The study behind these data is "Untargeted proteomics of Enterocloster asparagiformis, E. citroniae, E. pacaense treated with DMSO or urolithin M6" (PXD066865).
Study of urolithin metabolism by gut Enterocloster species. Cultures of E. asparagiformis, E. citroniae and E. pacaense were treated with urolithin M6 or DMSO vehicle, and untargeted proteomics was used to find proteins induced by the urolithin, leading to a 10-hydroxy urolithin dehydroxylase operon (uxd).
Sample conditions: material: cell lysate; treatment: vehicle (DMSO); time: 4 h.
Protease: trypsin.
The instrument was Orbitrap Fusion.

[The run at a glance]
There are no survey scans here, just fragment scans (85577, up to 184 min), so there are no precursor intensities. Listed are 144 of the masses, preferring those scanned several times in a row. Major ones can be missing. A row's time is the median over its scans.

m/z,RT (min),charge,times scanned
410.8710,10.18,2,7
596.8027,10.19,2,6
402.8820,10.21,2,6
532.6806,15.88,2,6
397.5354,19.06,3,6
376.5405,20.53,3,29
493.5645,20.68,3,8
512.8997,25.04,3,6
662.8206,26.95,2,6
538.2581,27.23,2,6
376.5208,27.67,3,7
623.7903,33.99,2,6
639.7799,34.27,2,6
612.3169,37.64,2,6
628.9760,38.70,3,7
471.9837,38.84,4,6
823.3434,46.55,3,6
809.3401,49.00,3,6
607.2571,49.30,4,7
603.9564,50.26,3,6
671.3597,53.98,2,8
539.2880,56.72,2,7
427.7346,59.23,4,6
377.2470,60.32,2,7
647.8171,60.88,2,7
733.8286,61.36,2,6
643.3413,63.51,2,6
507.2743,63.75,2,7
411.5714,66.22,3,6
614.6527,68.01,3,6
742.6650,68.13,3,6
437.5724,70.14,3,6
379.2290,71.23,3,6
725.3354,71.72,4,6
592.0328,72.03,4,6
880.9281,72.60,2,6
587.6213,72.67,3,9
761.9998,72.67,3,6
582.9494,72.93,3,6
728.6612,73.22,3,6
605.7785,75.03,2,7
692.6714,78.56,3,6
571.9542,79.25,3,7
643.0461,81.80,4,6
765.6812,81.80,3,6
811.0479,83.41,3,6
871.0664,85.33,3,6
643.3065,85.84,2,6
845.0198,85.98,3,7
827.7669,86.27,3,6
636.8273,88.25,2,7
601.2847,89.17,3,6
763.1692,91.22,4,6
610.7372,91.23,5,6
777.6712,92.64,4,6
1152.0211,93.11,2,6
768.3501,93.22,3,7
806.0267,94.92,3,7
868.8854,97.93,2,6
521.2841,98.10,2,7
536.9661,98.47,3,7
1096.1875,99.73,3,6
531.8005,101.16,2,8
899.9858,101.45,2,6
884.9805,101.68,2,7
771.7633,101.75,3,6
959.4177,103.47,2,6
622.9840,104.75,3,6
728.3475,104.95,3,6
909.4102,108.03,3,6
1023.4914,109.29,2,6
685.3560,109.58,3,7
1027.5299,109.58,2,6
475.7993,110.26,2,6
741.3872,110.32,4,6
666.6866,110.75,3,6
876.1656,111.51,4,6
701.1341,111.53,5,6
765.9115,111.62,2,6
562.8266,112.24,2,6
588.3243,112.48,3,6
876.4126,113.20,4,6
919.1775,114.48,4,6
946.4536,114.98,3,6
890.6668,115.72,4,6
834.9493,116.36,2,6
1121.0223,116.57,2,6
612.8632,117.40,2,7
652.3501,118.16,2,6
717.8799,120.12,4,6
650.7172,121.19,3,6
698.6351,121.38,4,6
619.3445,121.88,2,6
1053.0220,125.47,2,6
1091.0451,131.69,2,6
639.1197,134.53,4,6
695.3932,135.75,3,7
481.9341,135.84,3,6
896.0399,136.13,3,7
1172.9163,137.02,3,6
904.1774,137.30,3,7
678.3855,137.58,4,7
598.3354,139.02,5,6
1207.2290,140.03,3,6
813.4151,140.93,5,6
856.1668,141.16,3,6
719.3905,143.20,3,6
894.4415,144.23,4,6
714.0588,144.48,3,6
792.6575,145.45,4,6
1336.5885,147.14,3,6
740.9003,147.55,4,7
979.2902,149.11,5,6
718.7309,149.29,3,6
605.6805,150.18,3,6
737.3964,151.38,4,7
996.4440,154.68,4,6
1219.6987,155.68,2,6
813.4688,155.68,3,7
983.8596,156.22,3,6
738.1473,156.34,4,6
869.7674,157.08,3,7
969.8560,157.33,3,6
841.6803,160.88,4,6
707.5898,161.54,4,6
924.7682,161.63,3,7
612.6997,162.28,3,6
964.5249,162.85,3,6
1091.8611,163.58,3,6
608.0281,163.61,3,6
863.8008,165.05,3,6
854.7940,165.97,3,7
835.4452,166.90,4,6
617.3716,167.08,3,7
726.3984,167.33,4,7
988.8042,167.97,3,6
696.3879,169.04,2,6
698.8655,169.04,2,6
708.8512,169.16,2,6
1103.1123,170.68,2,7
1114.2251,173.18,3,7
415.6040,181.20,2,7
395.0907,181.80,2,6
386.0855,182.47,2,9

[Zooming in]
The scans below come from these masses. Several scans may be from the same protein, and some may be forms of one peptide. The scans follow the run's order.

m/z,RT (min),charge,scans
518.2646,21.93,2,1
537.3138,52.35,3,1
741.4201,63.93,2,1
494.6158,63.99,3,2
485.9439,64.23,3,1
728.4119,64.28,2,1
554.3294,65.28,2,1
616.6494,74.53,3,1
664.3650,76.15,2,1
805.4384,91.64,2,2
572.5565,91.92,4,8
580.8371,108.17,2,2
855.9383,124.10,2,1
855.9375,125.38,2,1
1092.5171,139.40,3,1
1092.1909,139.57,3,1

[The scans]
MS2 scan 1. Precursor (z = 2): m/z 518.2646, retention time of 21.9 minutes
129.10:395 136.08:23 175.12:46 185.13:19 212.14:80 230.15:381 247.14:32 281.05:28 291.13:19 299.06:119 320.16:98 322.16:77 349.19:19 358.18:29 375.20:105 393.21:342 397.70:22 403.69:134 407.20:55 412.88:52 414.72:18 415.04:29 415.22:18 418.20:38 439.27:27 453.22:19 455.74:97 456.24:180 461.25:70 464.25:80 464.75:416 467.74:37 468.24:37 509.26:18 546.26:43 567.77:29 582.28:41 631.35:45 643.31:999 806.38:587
Candidate: TKYPQGGER, 0.99
Peak labels:
  643.31 y(6)
  806.38 y(7)
  230.15 b(2)
  393.21 b(3)
  403.69 y(7)++
  375.20 b(3)-H2O
  212.14 b(2)-H2O
  322.16 y(6)++
  175.12 y(1)
  546.26 y(5)
  418.20 y(4)
  468.24 y(8)++ M+1
  467.74 y(8)++
  358.18 b(7)-NH3++
  136.08 immonium Y

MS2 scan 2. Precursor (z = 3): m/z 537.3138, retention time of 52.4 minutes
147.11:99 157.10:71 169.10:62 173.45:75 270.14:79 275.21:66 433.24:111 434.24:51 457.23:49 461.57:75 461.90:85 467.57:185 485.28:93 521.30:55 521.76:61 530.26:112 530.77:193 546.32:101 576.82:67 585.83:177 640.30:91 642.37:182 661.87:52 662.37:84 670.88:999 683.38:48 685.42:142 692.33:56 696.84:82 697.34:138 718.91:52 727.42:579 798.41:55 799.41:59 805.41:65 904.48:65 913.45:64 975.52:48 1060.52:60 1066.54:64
Candidate: GVIGIENNKPEAIKK, 0.99
Peak labels:
  670.88 y(12)++
  727.42 y(13)++
  642.37 y(11)++
  585.83 y(10)++
  685.42 y(6)
  147.11 y(1)
  485.28 y(13)+++
  662.37 y(12)-NH3++
  157.10 b(2)
  576.82 y(10)-H2O++
  275.21 y(2)
  521.30 y(9)++
  661.87 y(12)-H2O++
  718.91 y(13)-NH3++
  683.38 b(7)

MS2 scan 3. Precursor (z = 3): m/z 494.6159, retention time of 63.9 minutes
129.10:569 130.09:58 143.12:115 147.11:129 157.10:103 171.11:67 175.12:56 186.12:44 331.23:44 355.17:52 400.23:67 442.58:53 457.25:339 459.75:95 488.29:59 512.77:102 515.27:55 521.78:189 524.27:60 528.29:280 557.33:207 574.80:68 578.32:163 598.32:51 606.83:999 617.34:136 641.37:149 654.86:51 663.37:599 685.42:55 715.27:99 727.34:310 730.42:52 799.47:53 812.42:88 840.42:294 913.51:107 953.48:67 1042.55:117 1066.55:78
Relative to scan 2, the neutral mass is about 128.09 Da lighter. Recurring here: that scan's b(2) and y(1). Shifted by that mass, divided by the ion's charge: that scan's y(6) to 557.33 (y(5) here), y(10)++ to 521.78 (y(9)++ here), y(11)++ to 578.32 (y(10)++ here), y(12)++ to 606.83 (y(11)++ here), y(13)++ to 663.37 (y(12)++ here).
Candidate: GVIGIENNKPEAIK, 0.99
Peak labels:
  606.83 y(11)++
  663.37 y(12)++
  129.10 a(2)
  557.33 y(5)
  521.78 y(9)++
  578.32 y(10)++
  147.11 y(1)
  1042.55 y(9)
  143.12 internal-IG-CO
  913.51 y(8)
  157.10 b(2)
  512.77 y(9)-H2O++
  171.11 internal-IG
  130.09 y(1)-NH3
  685.42 y(6)
  442.58 y(12)+++
  799.47 y(7)
  654.86 y(12)-NH3++
  598.32 y(11)-NH3++
  331.23 y(3)

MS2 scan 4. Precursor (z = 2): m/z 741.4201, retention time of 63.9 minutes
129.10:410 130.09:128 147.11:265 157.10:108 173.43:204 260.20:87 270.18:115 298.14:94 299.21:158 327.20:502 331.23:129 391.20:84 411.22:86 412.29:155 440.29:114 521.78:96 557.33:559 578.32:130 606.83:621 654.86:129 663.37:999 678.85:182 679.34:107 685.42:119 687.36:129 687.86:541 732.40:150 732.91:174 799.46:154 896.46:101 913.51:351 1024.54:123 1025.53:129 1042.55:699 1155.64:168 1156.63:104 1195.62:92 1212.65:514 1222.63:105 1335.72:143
The same neutral mass as scan 3, at another charge and at about the same time. Recurring here: scan 3's y(6), y(7), y(8), y(9), y(9)++, y(10)++, y(11)++ and y(12)++.
Candidate: GVIGIENNKPEAIK, 0.99
Peak labels:
  663.37 y(12)++
  1042.55 y(9)
  606.83 y(11)++
  557.33 y(5)
  1212.65 y(11)
  327.20 b(4)
  129.10 a(2)
  913.51 y(8)
  147.11 y(1)
  732.91 precursor-NH3++
  1155.64 y(10)
  299.21 a(4)
  412.29 a(5)
  799.46 y(7)
  1335.72 b(13)
  578.32 y(10)++
  331.23 y(3)
  654.86 y(12)-NH3++
  1025.53 y(9)-NH3
  130.09 y(1)-NH3
  1024.54 y(9)-H2O
  685.42 y(6)
  270.18 b(3)
  440.29 b(5)
  157.10 b(2)
  1222.63 b(12)
  521.78 y(9)++
  298.14 internal-PEA
  1195.62 y(11)-NH3
  260.20 y(2)
  411.22 internal-PEAI

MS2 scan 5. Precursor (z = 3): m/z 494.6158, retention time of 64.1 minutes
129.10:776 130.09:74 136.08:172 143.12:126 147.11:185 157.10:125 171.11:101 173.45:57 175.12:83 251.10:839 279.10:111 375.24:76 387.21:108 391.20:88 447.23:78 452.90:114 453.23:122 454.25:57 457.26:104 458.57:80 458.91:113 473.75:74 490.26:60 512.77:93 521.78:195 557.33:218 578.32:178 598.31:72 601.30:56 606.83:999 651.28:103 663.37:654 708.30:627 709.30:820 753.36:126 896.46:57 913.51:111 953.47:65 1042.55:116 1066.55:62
The same neutral mass as scan 4, in a different charge state and at about the same time. The peaks in common include that scan's y(1), y(5), y(8), y(9), y(9)++, y(10)++, y(11)++ and y(12)++.
Candidate: GVIGIENNKPEAIK, 0.99
Peak labels:
  606.83 y(11)++
  129.10 a(2)
  663.37 y(12)++
  557.33 y(5)
  521.78 y(9)++
  147.11 y(1)
  578.32 y(10)++
  143.12 internal-IG-CO
  157.10 b(2)
  1042.55 y(9)
  913.51 y(8)
  457.26 y(8)++
  171.11 internal-IG
  512.77 y(9)-H2O++
  130.09 y(1)-NH3
  598.31 y(11)-NH3++
  454.25 b(9)-H2O++

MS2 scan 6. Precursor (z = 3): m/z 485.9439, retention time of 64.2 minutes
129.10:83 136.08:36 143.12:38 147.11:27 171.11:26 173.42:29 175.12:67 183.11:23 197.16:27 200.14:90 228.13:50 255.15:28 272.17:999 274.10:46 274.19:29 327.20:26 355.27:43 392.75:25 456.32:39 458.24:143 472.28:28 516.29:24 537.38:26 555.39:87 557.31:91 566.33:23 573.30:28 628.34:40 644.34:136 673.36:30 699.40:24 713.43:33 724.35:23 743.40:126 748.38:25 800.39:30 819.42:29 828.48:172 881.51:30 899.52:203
Candidate: KIITVTGDAVADPR, 0.99
Peak labels:
  272.17 y(2)
  899.52 b(9)
  828.48 b(8)
  458.24 y(4)
  557.31 y(5)
  555.39 b(5)
  175.12 y(1)
  274.10 internal-TGD
  355.27 b(3)
  628.34 y(6)
  456.32 b(4)
  143.12 internal-AV-CO
  881.51 b(9)-H2O
  800.39 y(8)
  255.15 y(2)-NH3
  537.38 b(5)-H2O
  171.11 internal-AV

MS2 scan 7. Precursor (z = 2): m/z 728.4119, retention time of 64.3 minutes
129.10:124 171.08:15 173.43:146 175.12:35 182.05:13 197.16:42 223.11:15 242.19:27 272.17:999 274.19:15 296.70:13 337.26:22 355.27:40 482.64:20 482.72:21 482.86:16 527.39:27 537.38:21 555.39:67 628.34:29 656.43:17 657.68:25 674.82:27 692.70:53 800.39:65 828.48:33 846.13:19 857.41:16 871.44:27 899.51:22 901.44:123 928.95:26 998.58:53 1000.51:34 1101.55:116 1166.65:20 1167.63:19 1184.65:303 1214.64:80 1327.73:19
The same neutral mass as scan 6, at another charge and at about the same time. Recurring here: that scan's b(3), b(5), b(8), b(9), y(1), y(2), y(6) and y(8).
Candidate: KIITVTGDAVADPR, 0.99
Peak labels:
  272.17 y(2)
  1184.65 b(12)
  901.44 y(9)
  1101.55 y(11)
  1214.64 y(12)
  555.39 b(5)
  800.39 y(8)
  998.58 b(10)
  355.27 b(3)
  175.12 y(1)
  1000.51 y(10)
  828.48 b(8)
  628.34 y(6)
  527.39 a(5)
  242.19 b(2)
  337.26 b(3)-H2O
  899.51 b(9)
  537.38 b(5)-H2O
  1166.65 b(12)-H2O
  1327.73 y(13)
  1167.63 b(12)-NH3
  656.43 b(6)

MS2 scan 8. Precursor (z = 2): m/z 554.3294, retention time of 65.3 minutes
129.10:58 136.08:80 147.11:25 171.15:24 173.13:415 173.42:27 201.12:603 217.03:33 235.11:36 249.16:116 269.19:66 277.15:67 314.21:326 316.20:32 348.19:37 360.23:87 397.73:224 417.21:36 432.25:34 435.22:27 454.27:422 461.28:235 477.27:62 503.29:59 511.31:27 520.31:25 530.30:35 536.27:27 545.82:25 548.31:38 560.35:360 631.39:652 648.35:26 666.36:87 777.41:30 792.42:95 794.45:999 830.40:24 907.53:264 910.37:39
Candidate: SLIYAVTGRK, 0.99
Peak labels:
  794.45 y(7)
  631.39 y(6)
  201.12 b(2)
  454.27 y(8)++
  173.13 a(2)
  560.35 y(5)
  314.21 b(3)
  907.53 y(8)
  461.28 y(4)
  397.73 y(7)++
  249.16 internal-IY-CO
  360.23 y(3)
  136.08 immonium Y
  277.15 internal-IY
  477.27 b(4)
  129.10 y(1)-H2O
  548.31 b(5)
  348.19 internal-IYA
  235.11 internal-YA
  530.30 b(5)-H2O
  316.20 y(6)++
  435.22 internal-YAVT
  147.11 y(1)
  520.31 a(5)

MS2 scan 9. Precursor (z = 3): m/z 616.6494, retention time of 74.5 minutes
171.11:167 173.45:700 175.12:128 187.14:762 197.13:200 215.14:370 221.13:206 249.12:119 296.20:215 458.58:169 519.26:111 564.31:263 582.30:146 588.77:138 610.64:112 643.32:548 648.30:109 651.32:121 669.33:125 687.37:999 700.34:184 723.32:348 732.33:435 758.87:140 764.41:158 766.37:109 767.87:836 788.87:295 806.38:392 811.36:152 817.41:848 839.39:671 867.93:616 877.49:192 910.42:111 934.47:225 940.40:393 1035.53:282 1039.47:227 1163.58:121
Relative to scan 1, this peptide measures about 812.41 Da heavier. Recurring here: that scan's y(1), y(6) and y(7).
Candidate: ITVC[+58.0055]PLQTKYPQGGER, 0.90
Peak labels:
  687.37 y(12)++
  817.41 y(14)++
  767.87 y(13)++
  187.14 a(2)
  867.93 y(15)++
  643.32 y(6)
  806.38 y(7)
  215.14 b(2)
  1035.53 y(9)
  934.47 y(8)
  296.20 b(3)-H2O
  197.13 b(2)-H2O
  582.30 y(10)++
  758.87 y(13)-H2O++
  175.12 y(1)
  1163.58 y(10)

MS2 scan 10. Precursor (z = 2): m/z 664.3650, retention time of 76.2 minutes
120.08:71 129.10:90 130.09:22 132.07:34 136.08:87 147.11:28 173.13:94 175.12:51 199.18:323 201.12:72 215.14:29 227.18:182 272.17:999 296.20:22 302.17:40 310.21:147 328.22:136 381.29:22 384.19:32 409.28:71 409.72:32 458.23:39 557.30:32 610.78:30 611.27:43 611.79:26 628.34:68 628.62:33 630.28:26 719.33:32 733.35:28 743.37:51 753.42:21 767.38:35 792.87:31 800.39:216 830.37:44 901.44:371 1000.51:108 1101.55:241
Against scan 7, the neutral mass is about 128.09 Da lighter. Recurring here: scan 7's y(1), y(2), y(6), y(8), y(9), y(10) and y(11). Moved by the same mass: that scan's b(3) to 227.18 (b(2) here).
Candidate: IITVTGDAVADPR, 0.99
Peak labels:
  272.17 y(2)
  901.44 y(9)
  199.18 a(2)
  1101.55 y(11)
  800.39 y(8)
  227.18 b(2)
  310.21 b(3)-H2O
  328.22 b(3)
  1000.51 y(10)
  173.13 internal-TV-CO
  201.12 internal-TV
  409.28 b(4)-H2O
  628.34 y(6)
  175.12 y(1)
  743.37 y(7)
  302.17 internal-TVT
  458.23 y(4)
  557.30 y(5)
  215.14 internal-IT
  753.42 b(8)-H2O

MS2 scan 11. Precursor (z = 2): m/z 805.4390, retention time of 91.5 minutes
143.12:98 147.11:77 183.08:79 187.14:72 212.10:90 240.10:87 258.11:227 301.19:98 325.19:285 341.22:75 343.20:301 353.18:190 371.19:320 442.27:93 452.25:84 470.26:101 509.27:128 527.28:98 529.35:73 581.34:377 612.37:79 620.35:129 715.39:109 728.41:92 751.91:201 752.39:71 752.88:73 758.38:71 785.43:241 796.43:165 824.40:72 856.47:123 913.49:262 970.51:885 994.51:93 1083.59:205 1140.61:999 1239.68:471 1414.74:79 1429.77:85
Candidate: EAGIVGLGGAGFPTHVK, 0.99
Peak labels:
  1140.61 y(12)
  970.51 y(10)
  1239.68 y(13)
  581.34 y(5)
  371.19 b(4)
  343.20 a(4)
  913.49 y(9)
  785.43 y(7)
  258.11 b(3)
  1083.59 y(11)
  353.18 b(4)-H2O
  796.43 precursor-H2O++
  620.35 y(13)++
  509.27 b(6)-H2O
  856.47 y(8)
  470.26 b(5)
  527.28 b(6)
  442.27 a(5)
  728.41 y(6)
  240.10 b(3)-H2O
  452.25 b(5)-H2O
  183.08 b(2)-H2O
  147.11 y(1)
  341.22 internal-AGIV

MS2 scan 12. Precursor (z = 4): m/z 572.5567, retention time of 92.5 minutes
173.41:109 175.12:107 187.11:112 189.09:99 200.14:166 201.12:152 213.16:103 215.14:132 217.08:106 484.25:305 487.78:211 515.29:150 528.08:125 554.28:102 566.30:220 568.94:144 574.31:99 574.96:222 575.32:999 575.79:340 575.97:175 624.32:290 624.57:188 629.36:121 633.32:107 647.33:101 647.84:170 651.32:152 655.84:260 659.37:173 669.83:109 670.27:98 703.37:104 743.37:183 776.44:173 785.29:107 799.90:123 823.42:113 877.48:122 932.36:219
Candidate: no confident match

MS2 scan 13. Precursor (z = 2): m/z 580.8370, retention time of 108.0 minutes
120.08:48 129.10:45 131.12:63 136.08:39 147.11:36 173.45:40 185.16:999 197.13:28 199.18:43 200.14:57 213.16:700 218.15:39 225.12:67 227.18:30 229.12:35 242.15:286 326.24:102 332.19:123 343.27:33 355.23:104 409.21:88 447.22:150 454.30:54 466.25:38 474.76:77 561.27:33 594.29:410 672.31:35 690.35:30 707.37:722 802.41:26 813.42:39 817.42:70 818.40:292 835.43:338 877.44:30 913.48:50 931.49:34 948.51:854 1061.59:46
Candidate: VILQLFDNAK, 0.99
Peak labels:
  185.16 a(2)
  948.51 y(8)
  707.37 y(6)
  213.16 b(2)
  594.29 y(5)
  835.43 y(7)
  818.40 y(7)-NH3
  242.15 internal-LQ
  447.22 y(4)
  332.19 y(3)
  355.23 internal-ILQ
  326.24 b(3)
  409.21 y(7)-H2O++
  474.76 y(8)++
  817.42 y(7)-H2O
  200.14 y(2)-H2O
  454.30 b(4)
  120.08 immonium F
  1061.59 y(9)
  129.10 y(1)-H2O
  199.18 internal-IL-CO
  218.15 y(2)
  466.25 y(8)-NH3++
  147.11 y(1)
  931.49 y(8)-NH3
  690.35 y(6)-NH3
  227.18 internal-IL

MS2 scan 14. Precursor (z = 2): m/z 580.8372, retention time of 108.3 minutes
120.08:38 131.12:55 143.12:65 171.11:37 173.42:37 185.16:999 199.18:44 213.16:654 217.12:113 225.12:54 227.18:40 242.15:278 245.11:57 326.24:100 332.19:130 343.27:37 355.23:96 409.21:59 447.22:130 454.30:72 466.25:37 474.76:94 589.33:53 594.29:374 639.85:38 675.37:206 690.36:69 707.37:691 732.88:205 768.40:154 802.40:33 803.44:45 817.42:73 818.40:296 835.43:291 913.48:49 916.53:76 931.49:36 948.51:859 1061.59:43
The same precursor as scan 13 and at about the same time. The peaks in common include scan 13's y(3), y(4), y(5), y(6), y(7), y(8), y(8)++ and y(9).
Candidate: VILQLFDNAK, 0.99
Peak labels:
  185.16 a(2)
  948.51 y(8)
  707.37 y(6)
  213.16 b(2)
  594.29 y(5)
  818.40 y(7)-NH3
  835.43 y(7)
  242.15 internal-LQ
  332.19 y(3)
  447.22 y(4)
  326.24 b(3)
  355.23 internal-ILQ
  474.76 y(8)++
  817.42 y(7)-H2O
  454.30 b(4)
  409.21 y(7)-H2O++
  199.18 internal-IL-CO
  1061.59 y(9)
  227.18 internal-IL
  120.08 immonium F
  466.25 y(8)-NH3++
  931.49 y(8)-NH3

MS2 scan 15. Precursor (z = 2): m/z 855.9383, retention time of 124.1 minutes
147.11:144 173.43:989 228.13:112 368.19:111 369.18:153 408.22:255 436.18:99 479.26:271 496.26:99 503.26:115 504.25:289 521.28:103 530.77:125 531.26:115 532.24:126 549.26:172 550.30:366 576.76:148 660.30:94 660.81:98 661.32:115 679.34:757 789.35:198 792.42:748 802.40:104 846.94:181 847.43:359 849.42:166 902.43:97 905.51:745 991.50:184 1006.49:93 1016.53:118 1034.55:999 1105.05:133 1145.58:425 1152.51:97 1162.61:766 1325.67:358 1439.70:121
Candidate: LGTNYQELLEAAGGFK, 0.50 / LGTNYQELIEAAGGFK, 0.50
Peak labels, assuming the first:
  1034.55 y(10)
  1162.61 y(11)
  679.34 y(7)
  792.42 y(8)
  905.51 y(9)
  1145.58 y(11)-NH3
  550.30 y(6)
  847.43 precursor-NH3++
  1325.67 y(12)
  479.26 y(5)
  408.22 y(4)
  846.94 precursor-H2O++
  549.26 b(5)
  369.18 b(4)-NH3
  147.11 y(1)
  532.24 b(5)-NH3
  1439.70 y(13)
  531.26 b(5)-H2O
  368.19 b(4)-H2O
  436.18 internal-GTNY
  660.30 b(6)-NH3

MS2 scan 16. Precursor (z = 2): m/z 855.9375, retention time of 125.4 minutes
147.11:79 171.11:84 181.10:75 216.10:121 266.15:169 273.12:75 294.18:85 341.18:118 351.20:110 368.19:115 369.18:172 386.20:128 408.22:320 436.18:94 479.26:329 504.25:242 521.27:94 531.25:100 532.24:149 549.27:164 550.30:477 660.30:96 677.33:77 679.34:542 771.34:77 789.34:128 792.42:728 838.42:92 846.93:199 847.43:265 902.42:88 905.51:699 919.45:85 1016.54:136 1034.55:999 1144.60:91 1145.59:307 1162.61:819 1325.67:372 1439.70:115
Candidate: LGTNYQELLEAAGGFK, 0.50 / LGTNYQELIEAAGGFK, 0.50
Peak labels, assuming the first:
  1034.55 y(10)
  1162.61 y(11)
  792.42 y(8)
  905.51 y(9)
  679.34 y(7)
  550.30 y(6)
  1325.67 y(12)
  479.26 y(5)
  408.22 y(4)
  1145.59 y(11)-NH3
  847.43 precursor-NH3++
  846.93 precursor-H2O++
  369.18 b(4)-NH3
  549.27 b(5)
  532.24 b(5)-NH3
  1016.54 y(10)-H2O
  386.20 b(4)
  789.34 b(7)-NH3
  216.10 internal-TN
  1439.70 y(13)
  368.19 b(4)-H2O
  351.20 y(3)
  531.25 b(5)-H2O
  660.30 b(6)-NH3
  521.27 a(5)
  436.18 internal-GTNY
  1144.60 y(11)-H2O
  902.42 b(8)-NH3
  919.45 b(8)
  294.18 y(2)
  171.11 b(2)
  147.11 y(1)
  677.33 b(6)
  273.12 internal-GTN

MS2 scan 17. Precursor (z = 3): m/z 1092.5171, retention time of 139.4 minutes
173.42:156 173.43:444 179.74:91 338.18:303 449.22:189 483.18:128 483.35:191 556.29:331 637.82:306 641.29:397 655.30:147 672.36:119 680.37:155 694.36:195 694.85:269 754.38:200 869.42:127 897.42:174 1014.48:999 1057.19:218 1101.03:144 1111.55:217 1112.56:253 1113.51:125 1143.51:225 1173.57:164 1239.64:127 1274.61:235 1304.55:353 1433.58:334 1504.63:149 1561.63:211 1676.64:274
Candidate: LTPKDENAIEYILVN[+0.9840]GAEC[+58.0055]EPYLTSDYR, 0.85
Peak labels:
  1014.48 y(8)
  641.29 y(5)
  1304.55 y(10)
  1433.58 y(11)
  556.29 b(10)++
  637.82 b(11)++
  338.18 y(2)
  1676.64 y(14)
  694.85 b(12)++ M+1
  1112.56 b(10) M+1
  1274.61 b(11)
  1143.51 y(9)
  1111.55 b(10)
  1561.63 y(13)
  754.38 y(6)
  694.36 b(12)++
  1504.63 y(12)
  655.30 internal-PKDENA
  869.42 b(8)

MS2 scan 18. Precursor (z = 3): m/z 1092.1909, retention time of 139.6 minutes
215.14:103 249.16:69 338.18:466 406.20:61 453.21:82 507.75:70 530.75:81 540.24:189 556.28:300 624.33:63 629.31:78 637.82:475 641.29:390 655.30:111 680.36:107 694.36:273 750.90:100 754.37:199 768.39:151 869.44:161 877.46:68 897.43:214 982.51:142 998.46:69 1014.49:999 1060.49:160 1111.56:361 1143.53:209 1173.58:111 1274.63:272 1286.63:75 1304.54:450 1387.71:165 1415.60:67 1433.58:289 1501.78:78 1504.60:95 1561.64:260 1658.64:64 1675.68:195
Against scan 17, this peptide measures about 0.98 Da lighter. Shared peaks include scan 17's y(2), y(5), y(6), y(8), y(9), y(10), y(11) and y(13). Shifted by that mass: that scan's y(14) to 1675.68.
Candidate: LTPKDENAIEYILVNGAEC[+58.0055]EPYLTSDYR, 0.90
Peak labels:
  1014.49 y(8)
  637.82 b(11)++
  338.18 y(2)
  1304.54 y(10)
  641.29 y(5)
  1111.56 b(10)
  556.28 b(10)++
  1433.58 y(11)
  694.36 b(12)++
  1274.63 b(11)
  1561.64 y(13)
  1143.53 y(9)
  754.37 y(6)
  1675.68 y(14)
  540.24 y(4)
  1387.71 b(12)
  869.44 b(8)
  982.51 b(9)
  655.30 internal-PKDENA
  215.14 b(2)
  750.90 b(13)++
  453.21 y(3)
  507.75 y(8)++
  877.46 b(16)-NH3++
  406.20 internal-IEY

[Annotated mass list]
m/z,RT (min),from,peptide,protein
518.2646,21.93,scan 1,TKYPQGGER,rsxC
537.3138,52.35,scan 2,GVIGIENNKPEAIKK,rsxC
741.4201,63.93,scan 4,GVIGIENNKPEAIK,rsxC
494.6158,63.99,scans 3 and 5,GVIGIENNKPEAIK,rsxC
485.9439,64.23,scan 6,KIITVTGDAVADPR,rsxC
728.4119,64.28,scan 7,KIITVTGDAVADPR,rsxC
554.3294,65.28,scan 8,SLIYAVTGRK,rsxC
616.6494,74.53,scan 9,ITVC[+58.0055]PLQTKYPQGGER,rsxC
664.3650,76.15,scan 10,IITVTGDAVADPR,rsxC
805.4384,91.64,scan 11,EAGIVGLGGAGFPTHVK,rsxC
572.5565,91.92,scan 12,unknown,-
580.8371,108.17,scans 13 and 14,VILQLFDNAK,rsxC
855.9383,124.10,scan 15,LGTNYQELLEAAGGFK (I or L uncertain),rsxC
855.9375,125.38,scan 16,LGTNYQELLEAAGGFK (I or L uncertain),rsxC
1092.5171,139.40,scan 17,LTPKDENAIEYILVN[+0.9840]GAEC[+58.0055]EPYLTSDYR,rsxC
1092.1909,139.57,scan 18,LTPKDENAIEYILVNGAEC[+58.0055]EPYLTSDYR,rsxC

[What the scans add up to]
- Scans 1, 2, 3, 4, 5, 6, 7, 8, 9, 10, 11, 13, 14, 15, 16, 17 and 18: 11 peptides of Ion-translocating oxidoreductase complex subunit C (rsxC, A0A3E2VG77, Enterocloster citroniae). These scans cover residues 131-175, 190-214, 225-250, 286-299 and 305-320 of its 441 residues.